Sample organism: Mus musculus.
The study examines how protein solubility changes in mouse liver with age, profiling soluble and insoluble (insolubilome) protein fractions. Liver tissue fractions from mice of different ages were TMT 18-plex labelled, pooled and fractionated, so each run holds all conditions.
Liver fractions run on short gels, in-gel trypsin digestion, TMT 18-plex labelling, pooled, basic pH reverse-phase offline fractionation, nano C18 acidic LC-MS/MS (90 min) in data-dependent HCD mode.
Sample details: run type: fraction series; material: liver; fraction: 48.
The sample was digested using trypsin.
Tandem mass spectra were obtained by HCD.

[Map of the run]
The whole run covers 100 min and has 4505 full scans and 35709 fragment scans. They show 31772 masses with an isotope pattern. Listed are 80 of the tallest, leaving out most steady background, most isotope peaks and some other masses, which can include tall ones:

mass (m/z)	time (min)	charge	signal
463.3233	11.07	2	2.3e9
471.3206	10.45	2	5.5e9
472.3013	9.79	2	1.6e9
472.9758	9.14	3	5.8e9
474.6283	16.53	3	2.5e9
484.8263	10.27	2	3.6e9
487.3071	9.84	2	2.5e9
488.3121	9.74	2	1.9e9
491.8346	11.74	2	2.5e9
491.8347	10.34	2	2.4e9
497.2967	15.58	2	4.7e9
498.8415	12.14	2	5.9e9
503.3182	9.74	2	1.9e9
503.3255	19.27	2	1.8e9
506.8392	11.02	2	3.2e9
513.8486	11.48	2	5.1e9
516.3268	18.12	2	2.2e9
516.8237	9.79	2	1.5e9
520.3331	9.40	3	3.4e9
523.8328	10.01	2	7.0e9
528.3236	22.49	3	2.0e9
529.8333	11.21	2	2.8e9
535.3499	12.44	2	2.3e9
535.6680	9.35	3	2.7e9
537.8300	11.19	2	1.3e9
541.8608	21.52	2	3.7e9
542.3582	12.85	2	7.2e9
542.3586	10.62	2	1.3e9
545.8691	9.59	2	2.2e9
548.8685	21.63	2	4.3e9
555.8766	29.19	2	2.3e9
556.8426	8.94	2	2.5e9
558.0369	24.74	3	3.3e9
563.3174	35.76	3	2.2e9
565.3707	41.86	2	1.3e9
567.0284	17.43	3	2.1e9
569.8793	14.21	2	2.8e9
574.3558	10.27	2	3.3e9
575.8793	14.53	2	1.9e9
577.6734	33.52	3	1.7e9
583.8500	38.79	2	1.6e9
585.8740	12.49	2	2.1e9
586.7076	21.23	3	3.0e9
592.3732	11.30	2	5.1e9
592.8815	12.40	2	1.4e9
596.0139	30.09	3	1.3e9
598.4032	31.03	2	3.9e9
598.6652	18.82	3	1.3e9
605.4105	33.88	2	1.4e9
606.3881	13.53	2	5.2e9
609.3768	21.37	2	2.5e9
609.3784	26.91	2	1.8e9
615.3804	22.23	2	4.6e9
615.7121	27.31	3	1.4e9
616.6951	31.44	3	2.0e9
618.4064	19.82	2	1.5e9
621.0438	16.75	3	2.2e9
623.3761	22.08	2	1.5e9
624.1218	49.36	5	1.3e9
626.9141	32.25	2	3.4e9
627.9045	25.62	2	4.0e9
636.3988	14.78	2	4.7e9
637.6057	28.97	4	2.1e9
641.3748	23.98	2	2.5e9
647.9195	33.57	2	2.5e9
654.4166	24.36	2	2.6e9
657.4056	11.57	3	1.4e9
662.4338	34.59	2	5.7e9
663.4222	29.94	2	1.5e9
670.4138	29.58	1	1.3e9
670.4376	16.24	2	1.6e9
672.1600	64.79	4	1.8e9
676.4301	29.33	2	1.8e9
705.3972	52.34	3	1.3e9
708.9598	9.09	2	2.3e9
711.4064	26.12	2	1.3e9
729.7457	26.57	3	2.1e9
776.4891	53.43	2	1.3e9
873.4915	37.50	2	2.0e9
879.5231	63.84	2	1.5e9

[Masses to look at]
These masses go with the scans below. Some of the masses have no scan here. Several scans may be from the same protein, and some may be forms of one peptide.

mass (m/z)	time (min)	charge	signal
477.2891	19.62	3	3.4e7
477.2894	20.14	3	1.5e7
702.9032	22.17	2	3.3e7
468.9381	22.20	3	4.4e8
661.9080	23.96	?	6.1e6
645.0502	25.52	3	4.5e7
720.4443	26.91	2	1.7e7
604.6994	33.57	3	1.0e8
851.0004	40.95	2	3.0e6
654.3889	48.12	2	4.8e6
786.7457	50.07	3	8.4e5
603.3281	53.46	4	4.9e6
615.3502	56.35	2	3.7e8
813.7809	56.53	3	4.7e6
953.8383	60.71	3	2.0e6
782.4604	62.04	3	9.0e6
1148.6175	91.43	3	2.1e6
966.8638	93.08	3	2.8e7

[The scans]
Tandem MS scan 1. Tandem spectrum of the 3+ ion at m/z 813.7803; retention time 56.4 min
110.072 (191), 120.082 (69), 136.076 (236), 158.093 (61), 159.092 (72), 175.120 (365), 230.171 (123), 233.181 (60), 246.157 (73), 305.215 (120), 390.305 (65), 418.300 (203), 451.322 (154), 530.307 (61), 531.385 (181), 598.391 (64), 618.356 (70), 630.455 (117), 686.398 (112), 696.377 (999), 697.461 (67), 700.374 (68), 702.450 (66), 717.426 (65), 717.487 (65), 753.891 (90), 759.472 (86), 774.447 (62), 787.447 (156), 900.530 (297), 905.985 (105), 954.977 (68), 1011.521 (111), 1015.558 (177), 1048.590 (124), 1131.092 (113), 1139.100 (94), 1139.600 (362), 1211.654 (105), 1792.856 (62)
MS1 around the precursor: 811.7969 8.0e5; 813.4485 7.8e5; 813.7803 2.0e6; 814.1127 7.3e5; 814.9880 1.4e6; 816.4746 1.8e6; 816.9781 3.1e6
Fragment assignments:
* 175.120 = y1 +R
* 530.307 = y4 +QNL
* 686.398 = y6 +GV
* 787.447 = y7 +T
* 900.530 = y8 +L
* 1015.558 = y9 +D
* 696.377 = y12++ +YGR
* 753.891 = y13++ +D
* 954.977 = y17++
* 1011.521 = y18++ +L
* 418.300 = b1 +[TMTpro]-L
* 531.385 = b2 +L
* 630.455 = b3 +V
* 717.487 = b4 +S
* 1048.590 = b7 +SED
* 1211.654 = b8 +Y
* 905.985 = b14++
* 158.093 = y1-NH3
* 1792.856 = y16-NH3
* 390.305 = a1
* 136.076 = immonium Y
* 305.215 = whole tag
What it could be:
* [TMTpro]-LLVSSEDYGRDLTGVQNLR [99%]
Source protein: Spectrin alpha chain, non-erythrocytic 1 (Sptan1, P16546)

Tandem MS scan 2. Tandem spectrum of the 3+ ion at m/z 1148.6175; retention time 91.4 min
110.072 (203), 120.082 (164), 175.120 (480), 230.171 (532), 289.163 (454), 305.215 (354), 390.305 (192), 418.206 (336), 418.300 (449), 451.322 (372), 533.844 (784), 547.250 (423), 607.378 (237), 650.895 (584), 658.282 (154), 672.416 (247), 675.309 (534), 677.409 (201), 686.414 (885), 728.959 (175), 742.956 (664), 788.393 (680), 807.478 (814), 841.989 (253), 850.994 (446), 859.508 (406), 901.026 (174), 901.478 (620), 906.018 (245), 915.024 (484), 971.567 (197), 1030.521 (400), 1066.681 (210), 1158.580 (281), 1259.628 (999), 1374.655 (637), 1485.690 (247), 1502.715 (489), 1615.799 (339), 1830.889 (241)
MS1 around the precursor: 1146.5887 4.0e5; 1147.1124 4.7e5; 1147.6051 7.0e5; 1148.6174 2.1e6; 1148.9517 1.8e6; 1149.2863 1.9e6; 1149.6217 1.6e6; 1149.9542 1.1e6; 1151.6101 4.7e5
Fragment assignments:
* 175.120 = y1 +R
* 289.163 = y2 +N
* 418.206 = y3 +E
* 547.250 = y4 +E
* 675.309 = y5 +Q
* 788.393 = y6 +L
* 901.478 = y7 +L
* 1030.521 = y8 +E
* 1158.580 = y9 +Q
* 1259.628 = y10 +T
* 1374.655 = y11 +D
* 1502.715 = y12 +Q
* 1615.799 = y13 +L
* 1830.889 = y15 +SQ
* 418.300 = b1 +[TMTpro]-L
* 1066.681 = b4 +TK[TMTpro]D
* 533.844 = b4++
* 607.378 = b5++ +F
* 650.895 = b6++ +S
* 686.414 = b7++ +A
* 742.956 = b8++ +L
* 807.478 = b9++ +E
* 850.994 = b10++ +S
* 915.024 = b11++ +Q
* 971.567 = b12++ +L
* 658.282 = y5-NH3
* 1485.690 = y12-NH3
* 677.409 = b7-H2O++
* 841.989 = b10-H2O++
* 906.018 = b11-H2O++
* 390.305 = a1
* 120.082 = immonium F
* 305.215 = whole tag
What it could be:
* [TMTpro]-LTK[TMTpro]DFSALESQLQDTQELLQEENR [99%]
Source protein: Myosin-9 (Myh9, Q8VDD5)

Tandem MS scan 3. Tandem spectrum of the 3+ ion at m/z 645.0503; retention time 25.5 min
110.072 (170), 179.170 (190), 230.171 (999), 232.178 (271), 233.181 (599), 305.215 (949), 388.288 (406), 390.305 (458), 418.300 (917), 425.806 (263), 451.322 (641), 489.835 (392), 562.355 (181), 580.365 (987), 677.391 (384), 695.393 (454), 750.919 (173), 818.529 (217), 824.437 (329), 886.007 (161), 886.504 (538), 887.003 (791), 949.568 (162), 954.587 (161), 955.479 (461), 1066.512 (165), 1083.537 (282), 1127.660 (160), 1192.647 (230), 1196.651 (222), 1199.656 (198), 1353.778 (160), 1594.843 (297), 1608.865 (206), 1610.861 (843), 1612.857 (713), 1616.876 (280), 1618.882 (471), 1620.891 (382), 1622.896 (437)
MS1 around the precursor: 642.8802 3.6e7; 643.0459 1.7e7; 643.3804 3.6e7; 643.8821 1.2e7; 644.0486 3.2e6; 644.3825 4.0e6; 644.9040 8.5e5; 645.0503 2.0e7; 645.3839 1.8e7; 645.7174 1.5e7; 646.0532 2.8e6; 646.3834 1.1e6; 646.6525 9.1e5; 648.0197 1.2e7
Fragment assignments:
* 451.322 = y1 +K[TMTpro]
* 580.365 = y2 +E
* 695.393 = y3 +D
* 824.437 = y4 +E
* 955.479 = y5 +M
* 1083.537 = y6 +Q
* 418.300 = b1 +[TMTpro]-L
* 425.806 = b2++ +K[TMTpro]
* 489.835 = b3++ +Q
* 1353.778 = b6 +MED
* 677.391 = b6++
* 562.355 = y2-H2O
* 1066.512 = y6-NH3
* 390.305 = a1
* 305.215 = whole tag
What it could be:
* [TMTpro]-LK[TMTpro]QMEDEK[TMTpro] [99%]
Source protein: Myosin-9 (Myh9, Q8VDD5)

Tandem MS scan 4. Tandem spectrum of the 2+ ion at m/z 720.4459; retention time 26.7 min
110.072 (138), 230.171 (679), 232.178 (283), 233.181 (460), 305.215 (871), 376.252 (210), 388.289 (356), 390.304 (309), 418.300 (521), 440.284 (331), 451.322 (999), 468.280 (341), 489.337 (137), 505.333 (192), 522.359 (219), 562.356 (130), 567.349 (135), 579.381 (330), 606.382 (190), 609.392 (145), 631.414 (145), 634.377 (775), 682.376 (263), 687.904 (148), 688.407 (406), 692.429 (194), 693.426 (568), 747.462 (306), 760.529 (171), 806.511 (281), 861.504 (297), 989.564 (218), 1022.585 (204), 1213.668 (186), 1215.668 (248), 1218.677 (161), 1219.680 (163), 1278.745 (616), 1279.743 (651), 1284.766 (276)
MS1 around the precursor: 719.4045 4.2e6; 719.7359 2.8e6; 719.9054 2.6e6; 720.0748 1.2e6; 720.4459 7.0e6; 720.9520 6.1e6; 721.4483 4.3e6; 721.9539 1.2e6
Fragment assignments:
* 451.322 = y1 +K[TMTpro]
* 579.381 = y2 +Q
* 693.426 = y3 +N
* 806.511 = y4 +L
* 468.280 = y5++ +E
* 1022.585 = y6 +S
* 418.300 = b1 +[TMTpro]-L
* 505.333 = b2 +S
* 634.377 = b3 +E
* 747.462 = b4 +L
* 861.504 = b5 +N
* 989.564 = b6 +Q
* 562.356 = y2-NH3
* 390.304 = a1
* 606.382 = a3
* 305.215 = whole tag
What it could be:
* [TMTpro]-LSELNQK[TMTpro] [99%]
Source protein: Spectrin alpha chain, non-erythrocytic 1 (Sptan1, P16546)

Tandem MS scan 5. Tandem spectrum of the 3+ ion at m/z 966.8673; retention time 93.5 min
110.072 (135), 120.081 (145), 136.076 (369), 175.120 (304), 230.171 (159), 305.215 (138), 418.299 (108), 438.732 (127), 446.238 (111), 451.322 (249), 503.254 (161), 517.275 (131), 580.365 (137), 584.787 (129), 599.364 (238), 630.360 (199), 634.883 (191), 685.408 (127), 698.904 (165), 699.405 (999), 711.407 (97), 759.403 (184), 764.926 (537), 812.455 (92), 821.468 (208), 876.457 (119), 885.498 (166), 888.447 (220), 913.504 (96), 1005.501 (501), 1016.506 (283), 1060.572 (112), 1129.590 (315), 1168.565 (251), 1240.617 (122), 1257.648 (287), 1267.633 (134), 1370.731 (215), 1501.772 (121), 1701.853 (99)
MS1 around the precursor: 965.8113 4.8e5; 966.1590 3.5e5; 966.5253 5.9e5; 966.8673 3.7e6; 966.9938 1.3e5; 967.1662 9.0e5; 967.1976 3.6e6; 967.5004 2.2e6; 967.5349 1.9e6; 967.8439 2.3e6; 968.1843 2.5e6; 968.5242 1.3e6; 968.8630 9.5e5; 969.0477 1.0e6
Fragment assignments:
* 175.120 = y1 +R
* 446.238 = y4 +AAE
* 517.275 = y5 +A
* 630.360 = y6 +L
* 759.403 = y7 +E
* 888.447 = y8 +E
* 1016.506 = y9 +Q
* 1129.590 = y10 +L
* 1257.648 = y11 +Q
* 1370.731 = y12 +I
* 1501.772 = y13 +M
* 1701.853 = y15 +AE
* 418.299 = b1 +[TMTpro]-L
* 599.364 = b5++
* 634.883 = b6++ +A
* 699.405 = b7++ +E
* 764.926 = b8++ +M
* 821.468 = b9++ +I
* 885.498 = b10++ +Q
* 1240.617 = y11-NH3
* 812.455 = b9-H2O++
* 305.215 = whole tag
What it could be:
* [TMTpro]-LK[TMTpro]SMEAEMIQLQEELAAAER [99%]
Source protein: Myosin-9 (Myh9, Q8VDD5)

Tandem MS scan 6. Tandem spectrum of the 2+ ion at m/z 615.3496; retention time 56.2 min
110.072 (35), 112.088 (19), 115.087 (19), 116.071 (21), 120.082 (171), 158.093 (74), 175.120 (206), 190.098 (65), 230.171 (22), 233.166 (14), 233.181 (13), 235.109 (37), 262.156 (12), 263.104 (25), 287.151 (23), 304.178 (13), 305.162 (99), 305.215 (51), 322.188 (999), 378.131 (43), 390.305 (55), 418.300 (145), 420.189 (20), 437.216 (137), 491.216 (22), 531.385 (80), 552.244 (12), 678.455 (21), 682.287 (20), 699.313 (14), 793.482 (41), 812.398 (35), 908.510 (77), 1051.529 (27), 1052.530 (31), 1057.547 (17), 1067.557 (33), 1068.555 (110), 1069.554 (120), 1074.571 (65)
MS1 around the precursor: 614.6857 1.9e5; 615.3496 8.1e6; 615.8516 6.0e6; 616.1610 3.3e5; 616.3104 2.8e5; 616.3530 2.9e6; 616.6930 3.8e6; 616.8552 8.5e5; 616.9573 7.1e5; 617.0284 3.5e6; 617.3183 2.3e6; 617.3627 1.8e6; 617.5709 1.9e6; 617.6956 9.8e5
Fragment assignments:
* 175.120 = y1 +R
* 322.188 = y2 +F
* 437.216 = y3 +D
* 552.244 = y4 +D
* 699.313 = y5 +F
* 812.398 = y6 +I
* 418.300 = b1 +[TMTpro]-I
* 531.385 = b2 +I
* 678.455 = b3 +F
* 793.482 = b4 +D
* 908.510 = b5 +D
* 158.093 = y1-NH3
* 304.178 = y2-H2O
* 305.162 = y2-NH3
* 420.189 = y3-NH3
* 682.287 = y5-NH3
* 390.305 = a1
* 235.109 = int. FD-CO
* 263.104 = int. FD
* 378.131 = int. FDD
* 491.216 = int. IFDD
* 112.088 = immonium R-NH3
* 120.082 = immonium F
* 305.215 = whole tag
What it could be:
* [TMTpro]-IIFDDFR [99%]
Source protein: Dolichyl-diphosphooligosaccharide--protein glycosyltransferase subunit STT3A (Stt3a, P46978)

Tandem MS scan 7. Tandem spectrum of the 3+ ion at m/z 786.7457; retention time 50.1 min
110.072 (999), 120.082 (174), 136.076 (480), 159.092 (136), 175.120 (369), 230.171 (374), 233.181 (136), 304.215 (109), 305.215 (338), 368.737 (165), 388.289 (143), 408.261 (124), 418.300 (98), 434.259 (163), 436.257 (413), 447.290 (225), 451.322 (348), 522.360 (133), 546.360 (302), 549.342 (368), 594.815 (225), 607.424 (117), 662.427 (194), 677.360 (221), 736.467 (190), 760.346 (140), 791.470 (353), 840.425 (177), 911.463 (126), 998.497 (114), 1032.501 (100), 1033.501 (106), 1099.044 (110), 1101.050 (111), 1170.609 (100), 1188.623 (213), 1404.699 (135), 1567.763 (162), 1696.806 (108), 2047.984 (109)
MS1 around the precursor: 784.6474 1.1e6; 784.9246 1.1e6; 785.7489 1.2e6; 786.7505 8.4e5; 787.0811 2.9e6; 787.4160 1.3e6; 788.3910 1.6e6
Fragment assignments:
* 175.120 = y1 +R
* 607.424 = y2 +K[TMTpro]
* 304.215 = y2++
* 736.467 = y3 +E
* 368.737 = y3++
* 1188.623 = y7
* 594.815 = y7++
* 1404.699 = y9 +TD
* 1567.763 = y10 +Y
* 1696.806 = y11 +E
* 436.257 = b1 +[TMTpro]-M
* 549.342 = b2 +L
* 662.427 = b3 +L
* 791.470 = b4 +E
* 1170.609 = b7 +YTD
* 408.261 = a1
* 136.076 = immonium Y
* 305.215 = whole tag
What it could be:
* [TMTpro]-MLLEYTDSSYDEK[TMTpro]R [99%]
Source protein: Glutathione S-transferase Mu 1 (Gstm1, P10649)

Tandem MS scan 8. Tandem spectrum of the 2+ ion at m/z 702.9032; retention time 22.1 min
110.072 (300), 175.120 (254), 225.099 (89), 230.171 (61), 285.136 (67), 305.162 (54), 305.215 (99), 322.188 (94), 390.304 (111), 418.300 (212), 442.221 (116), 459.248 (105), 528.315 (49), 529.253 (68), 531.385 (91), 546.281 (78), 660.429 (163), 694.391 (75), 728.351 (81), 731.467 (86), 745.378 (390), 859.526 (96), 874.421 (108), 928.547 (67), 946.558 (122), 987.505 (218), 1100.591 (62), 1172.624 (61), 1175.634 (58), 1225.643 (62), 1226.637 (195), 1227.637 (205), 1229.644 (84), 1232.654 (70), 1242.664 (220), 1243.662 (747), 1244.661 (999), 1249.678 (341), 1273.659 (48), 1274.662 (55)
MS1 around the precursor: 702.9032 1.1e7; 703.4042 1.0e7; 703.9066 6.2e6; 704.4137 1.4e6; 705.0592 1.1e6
Fragment assignments:
* 175.120 = y1 +R
* 322.188 = y2 +F
* 459.248 = y3 +H
* 546.281 = y4 +S
* 745.378 = y6 +AQ
* 874.421 = y7 +E
* 987.505 = y8 +L
* 418.300 = b1 +[TMTpro]-L
* 531.385 = b2 +L
* 660.429 = b3 +E
* 731.467 = b4 +A
* 859.526 = b5 +Q
* 946.558 = b6 +S
* 305.162 = y2-NH3
* 442.221 = y3-NH3
* 529.253 = y4-NH3
* 728.351 = y6-NH3
* 928.547 = b6-H2O
* 390.304 = a1
* 694.391 = prec-NH3++
* 225.099 = int. SH
* 285.136 = int. HF
* 110.072 = immonium H
* 305.215 = whole tag
What it could be:
* [TMTpro]-LLEAQSHFR [99%]
Source protein: Spectrin alpha chain, non-erythrocytic 1 (Sptan1, P16546)

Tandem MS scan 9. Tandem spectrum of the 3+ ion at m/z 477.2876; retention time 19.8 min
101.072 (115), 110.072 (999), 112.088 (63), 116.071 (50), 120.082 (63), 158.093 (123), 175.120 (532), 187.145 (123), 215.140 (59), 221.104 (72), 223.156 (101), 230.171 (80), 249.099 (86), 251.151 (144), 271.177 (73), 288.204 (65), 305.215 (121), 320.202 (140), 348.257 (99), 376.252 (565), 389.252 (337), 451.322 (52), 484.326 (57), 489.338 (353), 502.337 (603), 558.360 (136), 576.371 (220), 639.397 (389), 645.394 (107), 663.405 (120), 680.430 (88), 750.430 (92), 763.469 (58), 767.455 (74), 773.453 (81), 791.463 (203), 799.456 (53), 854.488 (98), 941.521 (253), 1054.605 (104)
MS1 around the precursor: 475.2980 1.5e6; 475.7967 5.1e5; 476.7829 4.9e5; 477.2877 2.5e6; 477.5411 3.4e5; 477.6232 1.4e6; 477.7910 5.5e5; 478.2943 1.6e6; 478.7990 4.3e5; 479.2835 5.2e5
Fragment assignments:
* 175.120 = y1 +R
* 288.204 = y2 +L
* 389.252 = y3 +T
* 502.337 = y4 +L
* 639.397 = y5 +H
* 320.202 = y5++
* 767.455 = y6 +Q
* 854.488 = y7 +S
* 941.521 = y8 +S
* 1054.605 = y9 +I
* 376.252 = b1 +[TMTpro]-A
* 489.338 = b2 +I
* 576.371 = b3 +S
* 663.405 = b4 +S
* 791.463 = b5 +Q
* 158.093 = y1-NH3
* 271.177 = y2-NH3
* 484.326 = y4-H2O
* 750.430 = y6-NH3
* 558.360 = b3-H2O
* 645.394 = b4-H2O
* 773.453 = b5-H2O
* 348.257 = a1
* 763.469 = a5
* 187.145 = int. LT-CO
* 215.140 = int. LT
* 223.156 = int. HL-CO
* 251.151 = int. HL
* 101.072 = immonium Q
* 110.072 = immonium H
* 112.088 = immonium R-NH3
* 305.215 = whole tag
What it could be:
* [TMTpro]-AISSQHLTLR [99%]
Source protein: Protein 4.2 (Epb42, P49222)

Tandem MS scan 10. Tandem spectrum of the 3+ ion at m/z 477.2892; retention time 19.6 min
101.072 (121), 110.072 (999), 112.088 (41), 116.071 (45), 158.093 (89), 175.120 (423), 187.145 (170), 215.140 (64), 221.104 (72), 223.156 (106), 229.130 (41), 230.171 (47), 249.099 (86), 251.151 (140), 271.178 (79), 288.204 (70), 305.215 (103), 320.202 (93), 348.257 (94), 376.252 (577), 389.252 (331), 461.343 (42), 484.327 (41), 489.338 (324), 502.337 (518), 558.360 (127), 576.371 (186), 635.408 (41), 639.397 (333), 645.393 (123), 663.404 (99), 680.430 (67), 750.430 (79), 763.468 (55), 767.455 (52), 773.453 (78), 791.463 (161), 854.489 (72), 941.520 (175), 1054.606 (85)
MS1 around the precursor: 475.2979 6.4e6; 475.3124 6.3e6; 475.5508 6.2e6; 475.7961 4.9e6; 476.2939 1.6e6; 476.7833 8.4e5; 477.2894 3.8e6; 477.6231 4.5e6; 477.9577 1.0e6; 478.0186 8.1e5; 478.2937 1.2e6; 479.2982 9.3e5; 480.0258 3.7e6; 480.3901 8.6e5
The same precursor as scan 9 and at about the same time. Shared peaks include scan 9's y3, y4, y5, y5++, y6, y7, y8 and y9.
Fragment assignments:
* 175.120 = y1 +R
* 288.204 = y2 +L
* 389.252 = y3 +T
* 502.337 = y4 +L
* 639.397 = y5 +H
* 320.202 = y5++
* 767.455 = y6 +Q
* 854.489 = y7 +S
* 941.520 = y8 +S
* 1054.606 = y9 +I
* 376.252 = b1 +[TMTpro]-A
* 489.338 = b2 +I
* 576.371 = b3 +S
* 663.404 = b4 +S
* 791.463 = b5 +Q
* 158.093 = y1-NH3
* 271.178 = y2-NH3
* 484.327 = y4-H2O
* 750.430 = y6-NH3
* 558.360 = b3-H2O
* 645.393 = b4-H2O
* 773.453 = b5-H2O
* 348.257 = a1
* 461.343 = a2
* 635.408 = a4
* 763.468 = a5
* 187.145 = int. LT-CO
* 215.140 = int. LT
* 223.156 = int. HL-CO
* 251.151 = int. HL
* 101.072 = immonium Q
* 110.072 = immonium H
* 112.088 = immonium R-NH3
* 305.215 = whole tag
What it could be:
* [TMTpro]-AISSQHLTLR [99%]
Source protein: Protein 4.2 (Epb42, P49222)

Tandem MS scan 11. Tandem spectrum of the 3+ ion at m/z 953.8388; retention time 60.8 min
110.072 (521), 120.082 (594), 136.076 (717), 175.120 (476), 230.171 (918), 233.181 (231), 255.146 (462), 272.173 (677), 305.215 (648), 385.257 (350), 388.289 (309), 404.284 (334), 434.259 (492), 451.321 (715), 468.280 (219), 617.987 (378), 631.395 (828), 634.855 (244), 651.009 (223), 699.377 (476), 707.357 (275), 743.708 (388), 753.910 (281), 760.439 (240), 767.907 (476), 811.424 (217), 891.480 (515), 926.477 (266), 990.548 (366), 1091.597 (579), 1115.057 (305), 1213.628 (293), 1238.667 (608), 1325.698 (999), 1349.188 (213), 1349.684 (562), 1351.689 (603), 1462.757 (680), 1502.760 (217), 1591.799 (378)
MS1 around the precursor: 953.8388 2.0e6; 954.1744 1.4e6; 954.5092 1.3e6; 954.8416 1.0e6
Fragment assignments:
* 175.120 = y1 +R
* 272.173 = y2 +P
* 385.257 = y3 +L
* 631.395 = y5 +FV
* 760.439 = y6 +E
* 891.480 = y7 +M
* 990.548 = y8 +V
* 1091.597 = y9 +T
* 1238.667 = y10 +F
* 1325.698 = y11 +S
* 1462.757 = y12 +H
* 1591.799 = y13 +E
* 1213.628 = y18++
* 434.259 = b1 +[TMTpro]-E
* 707.357 = b4 +SGE
* 634.855 = b6++ +K[TMTpro]E
* 699.377 = b7++ +E
* 767.907 = b8++ +H
* 811.424 = b9++ +S
* 1115.057 = b14++
* 255.146 = y2-NH3
* 926.477 = b11-H2O++
* 110.072 = immonium H
* 120.082 = immonium F
* 305.215 = whole tag
What it could be:
* [TMTpro]-ESGEK[TMTpro]EEHSFTVMEFVLPR [99%]
Source protein: Murinoglobulin-1 (Mug1, P28665)

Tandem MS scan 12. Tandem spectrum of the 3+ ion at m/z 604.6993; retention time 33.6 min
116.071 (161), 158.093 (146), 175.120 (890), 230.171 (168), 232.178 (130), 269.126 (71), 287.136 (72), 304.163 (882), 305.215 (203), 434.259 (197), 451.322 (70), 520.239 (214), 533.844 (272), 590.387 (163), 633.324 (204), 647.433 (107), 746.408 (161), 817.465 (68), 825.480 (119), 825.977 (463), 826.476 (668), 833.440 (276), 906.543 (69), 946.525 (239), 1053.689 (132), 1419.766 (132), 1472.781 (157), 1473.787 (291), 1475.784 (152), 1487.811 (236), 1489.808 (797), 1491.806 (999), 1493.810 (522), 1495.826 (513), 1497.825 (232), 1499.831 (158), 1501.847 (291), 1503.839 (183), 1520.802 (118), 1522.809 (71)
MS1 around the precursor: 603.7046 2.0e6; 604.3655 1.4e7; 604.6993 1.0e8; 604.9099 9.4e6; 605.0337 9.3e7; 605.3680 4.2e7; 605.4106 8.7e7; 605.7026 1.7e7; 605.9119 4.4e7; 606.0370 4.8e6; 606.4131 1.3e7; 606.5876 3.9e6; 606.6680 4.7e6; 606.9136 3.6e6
Fragment assignments:
* 175.120 = y1 +R
* 304.163 = y2 +E
* 520.239 = y4 +SE
* 633.324 = y5 +L
* 746.408 = y6 +I
* 833.440 = y7 +S
* 946.525 = y8 +L
* 434.259 = b1 +[TMTpro]-E
* 533.844 = b4++ +K[TMTpro]LS
* 590.387 = b5++ +I
* 158.093 = y1-NH3
* 287.136 = y2-NH3
* 906.543 = prec++
* 305.215 = whole tag
What it could be:
* [TMTpro]-EK[TMTpro]LSILSEER [99%]
Source protein: Spectrin alpha chain, non-erythrocytic 1 (Sptan1, P16546)

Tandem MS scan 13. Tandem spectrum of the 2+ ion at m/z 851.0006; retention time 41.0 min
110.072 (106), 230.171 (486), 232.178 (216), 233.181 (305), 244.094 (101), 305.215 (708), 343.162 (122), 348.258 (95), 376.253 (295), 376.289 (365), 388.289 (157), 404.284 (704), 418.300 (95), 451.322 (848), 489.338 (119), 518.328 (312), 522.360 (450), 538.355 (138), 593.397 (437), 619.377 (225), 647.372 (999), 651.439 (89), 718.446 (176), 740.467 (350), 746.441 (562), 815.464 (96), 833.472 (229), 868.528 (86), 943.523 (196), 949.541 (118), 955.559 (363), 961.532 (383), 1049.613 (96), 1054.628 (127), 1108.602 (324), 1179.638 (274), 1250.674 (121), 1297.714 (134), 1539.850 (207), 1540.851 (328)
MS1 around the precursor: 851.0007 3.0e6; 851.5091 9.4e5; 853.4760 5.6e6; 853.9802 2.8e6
Fragment assignments:
* 451.322 = y1 +K[TMTpro]
* 522.360 = y2 +A
* 593.397 = y3 +A
* 740.467 = y4 +F
* 868.528 = y5 +Q
* 955.559 = y6 +S
* 1054.628 = y7 +V
* 1297.714 = y9 +NE
* 404.284 = b1 +[TMTpro]-V
* 518.328 = b2 +N
* 647.372 = b3 +E
* 746.441 = b4 +V
* 833.472 = b5 +S
* 961.532 = b6 +Q
* 1108.602 = b7 +F
* 1179.638 = b8 +A
* 1250.674 = b9 +A
* 815.464 = b5-H2O
* 943.523 = b6-H2O
* 376.289 = a1
* 619.377 = a3
* 718.446 = a4
* 244.094 = int. NE
* 343.162 = int. NEV
* 305.215 = whole tag
What it could be:
* [TMTpro]-VNEVSQFAAK[TMTpro] [99%]
Source protein: Spectrin alpha chain, non-erythrocytic 1 (Sptan1, P16546)

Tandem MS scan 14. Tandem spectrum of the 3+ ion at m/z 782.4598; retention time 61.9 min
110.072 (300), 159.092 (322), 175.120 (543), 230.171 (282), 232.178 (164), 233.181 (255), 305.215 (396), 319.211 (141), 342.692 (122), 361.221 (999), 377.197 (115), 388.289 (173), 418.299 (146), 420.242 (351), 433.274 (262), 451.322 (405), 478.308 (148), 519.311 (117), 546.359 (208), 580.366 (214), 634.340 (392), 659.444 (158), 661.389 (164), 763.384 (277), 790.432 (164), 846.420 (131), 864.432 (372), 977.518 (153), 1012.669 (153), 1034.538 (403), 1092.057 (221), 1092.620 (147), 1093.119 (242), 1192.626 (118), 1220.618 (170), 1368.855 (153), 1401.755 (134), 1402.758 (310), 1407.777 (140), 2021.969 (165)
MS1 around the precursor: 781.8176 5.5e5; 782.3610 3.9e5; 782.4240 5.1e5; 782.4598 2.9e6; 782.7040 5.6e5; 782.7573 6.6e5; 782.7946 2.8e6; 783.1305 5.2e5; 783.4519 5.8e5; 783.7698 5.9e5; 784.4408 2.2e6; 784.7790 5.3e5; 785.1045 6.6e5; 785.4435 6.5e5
Fragment assignments:
* 451.322 = y1 +K[TMTpro]
* 580.366 = y2 +E
* 1012.669 = y3 +K[TMTpro]
* 1368.855 = y6 +GWI
* 420.242 = b1 +[TMTpro]-D
* 519.311 = b2 +V
* 634.340 = b3 +D
* 763.384 = b4 +E
* 864.432 = b5 +T
* 977.518 = b6 +I
* 1034.538 = b7 +G
* 1220.618 = b8 +W
* 846.420 = b5-H2O
* 1192.626 = a8
* 159.092 = immonium W
* 305.215 = whole tag
What it could be:
* [TMTpro]-DVDETIGWIK[TMTpro]EK[TMTpro] [99%]
Source protein: Spectrin alpha chain, non-erythrocytic 1 (Sptan1, P16546)

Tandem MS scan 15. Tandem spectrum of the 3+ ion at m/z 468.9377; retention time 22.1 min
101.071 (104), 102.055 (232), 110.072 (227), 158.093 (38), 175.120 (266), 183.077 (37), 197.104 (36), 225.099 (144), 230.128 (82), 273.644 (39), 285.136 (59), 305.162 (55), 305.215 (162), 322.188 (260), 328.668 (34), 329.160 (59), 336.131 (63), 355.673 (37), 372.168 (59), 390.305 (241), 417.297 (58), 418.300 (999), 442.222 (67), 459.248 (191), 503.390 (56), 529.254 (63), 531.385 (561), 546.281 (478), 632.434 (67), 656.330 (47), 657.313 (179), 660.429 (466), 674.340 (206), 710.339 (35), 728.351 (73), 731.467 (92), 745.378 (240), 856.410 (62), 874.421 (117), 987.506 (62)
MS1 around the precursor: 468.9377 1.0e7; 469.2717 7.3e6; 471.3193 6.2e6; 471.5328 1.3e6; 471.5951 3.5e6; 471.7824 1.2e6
Same neutral mass as scan 8, in a different charge state and at about the same time. Recurring here: scan 8's b4, y1, y2, y3, y4, y6, y7 and y8.
Fragment assignments:
* 175.120 = y1 +R
* 322.188 = y2 +F
* 459.248 = y3 +H
* 230.128 = y3++
* 546.281 = y4 +S
* 273.644 = y4++
* 674.340 = y5 +Q
* 745.378 = y6 +A
* 874.421 = y7 +E
* 987.506 = y8 +L
* 418.300 = b1 +[TMTpro]-L
* 531.385 = b2 +L
* 660.429 = b3 +E
* 731.467 = b4 +A
* 158.093 = y1-NH3
* 305.162 = y2-NH3
* 442.222 = y3-NH3
* 529.254 = y4-NH3
* 656.330 = y5-H2O
* 657.313 = y5-NH3
* 328.668 = y5-H2O++
* 329.160 = y5-NH3++
* 728.351 = y6-NH3
* 856.410 = y7-H2O
* 390.305 = a1
* 503.390 = a2
* 632.434 = a3
* 197.104 = int. SH-CO
* 225.099 = int. SH
* 285.136 = int. HF
* 372.168 = int. SHF
* 101.071 = immonium Q
* 102.055 = immonium E
* 110.072 = immonium H
* 305.215 = whole tag
What it could be:
* [TMTpro]-LLEAQSHFR [99%]
Source protein: Spectrin alpha chain, non-erythrocytic 1 (Sptan1, P16546)

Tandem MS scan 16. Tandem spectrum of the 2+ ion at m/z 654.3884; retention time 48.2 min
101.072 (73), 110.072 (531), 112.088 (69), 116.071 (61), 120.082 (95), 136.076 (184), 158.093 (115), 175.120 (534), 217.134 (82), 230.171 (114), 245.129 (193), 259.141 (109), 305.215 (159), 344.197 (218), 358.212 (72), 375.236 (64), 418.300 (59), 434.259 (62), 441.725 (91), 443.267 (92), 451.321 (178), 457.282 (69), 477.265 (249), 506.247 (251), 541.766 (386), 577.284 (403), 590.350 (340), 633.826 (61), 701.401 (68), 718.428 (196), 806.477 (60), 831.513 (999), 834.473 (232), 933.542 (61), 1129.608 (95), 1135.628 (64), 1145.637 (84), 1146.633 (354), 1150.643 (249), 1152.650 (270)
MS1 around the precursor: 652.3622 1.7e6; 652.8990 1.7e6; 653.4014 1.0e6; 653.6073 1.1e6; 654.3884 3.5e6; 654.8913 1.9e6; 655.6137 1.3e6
Fragment assignments:
* 175.120 = y1 +R
* 375.236 = y3 +VT
* 718.428 = y6 +PFV
* 831.513 = y7 +L
* 477.265 = b2 +[TMTpro]-GD
* 590.350 = b3 +L
* 834.473 = b5 +PF
* 933.542 = b6 +V
* 158.093 = y1-NH3
* 259.141 = y2-NH3
* 358.212 = y3-NH3
* 457.282 = y4-NH3
* 701.401 = y6-NH3
* 806.477 = a5
* 217.134 = int. PF-CO
* 245.129 = int. PF
* 344.197 = int. PFV
* 443.267 = int. PFVV
* 112.088 = immonium R-NH3
* 120.082 = immonium F
* 305.215 = whole tag
What it could be:
* [TMTpro]-GDLPFVVTR [99%]
Source protein: Myosin-9 (Myh9, Q8VDD5)

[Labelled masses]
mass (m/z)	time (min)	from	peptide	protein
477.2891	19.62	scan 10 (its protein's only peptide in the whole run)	[TMTpro]-AISSQHLTLR	Epb42 (rests on one peptide)
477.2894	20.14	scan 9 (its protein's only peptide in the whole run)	[TMTpro]-AISSQHLTLR	Epb42 (rests on one peptide)
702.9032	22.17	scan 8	[TMTpro]-LLEAQSHFR	Sptan1
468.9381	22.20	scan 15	[TMTpro]-LLEAQSHFR	Sptan1
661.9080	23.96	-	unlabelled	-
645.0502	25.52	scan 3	[TMTpro]-LK[TMTpro]QMEDEK[TMTpro]	Myh9
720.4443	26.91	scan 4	[TMTpro]-LSELNQK[TMTpro]	Sptan1
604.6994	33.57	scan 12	[TMTpro]-EK[TMTpro]LSILSEER	Sptan1
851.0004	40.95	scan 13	[TMTpro]-VNEVSQFAAK[TMTpro]	Sptan1
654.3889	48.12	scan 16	[TMTpro]-GDLPFVVTR	Myh9
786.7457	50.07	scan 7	[TMTpro]-MLLEYTDSSYDEK[TMTpro]R	Gstm1
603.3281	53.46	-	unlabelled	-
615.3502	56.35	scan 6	[TMTpro]-IIFDDFR	Stt3a
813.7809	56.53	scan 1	[TMTpro]-LLVSSEDYGRDLTGVQNLR	Sptan1
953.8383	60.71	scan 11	[TMTpro]-ESGEK[TMTpro]EEHSFTVMEFVLPR	Mug1
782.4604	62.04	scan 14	[TMTpro]-DVDETIGWIK[TMTpro]EK[TMTpro]	Sptan1
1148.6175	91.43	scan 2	[TMTpro]-LTK[TMTpro]DFSALESQLQDTQELLQEENR	Myh9
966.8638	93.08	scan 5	[TMTpro]-LK[TMTpro]SMEAEMIQLQEELAAAER	Myh9

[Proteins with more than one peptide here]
- Scans 1, 4, 8, 12, 13, 14 and 15: 6 peptides of Spectrin alpha chain, non-erythrocytic 1 (Sptan1, P16546). These scans cover residues 205-214, 263-274, 440-449, 865-871, 1785-1803 and 2079-2087 of its 2472 residues.
- Scans 2, 3, 5 and 16: 4 peptides of Myosin-9 (Myh9, Q8VDD5). These scans cover residues 1299-1322, 1331-1338, 1675-1694 and 1924-1932 of its 1960 residues.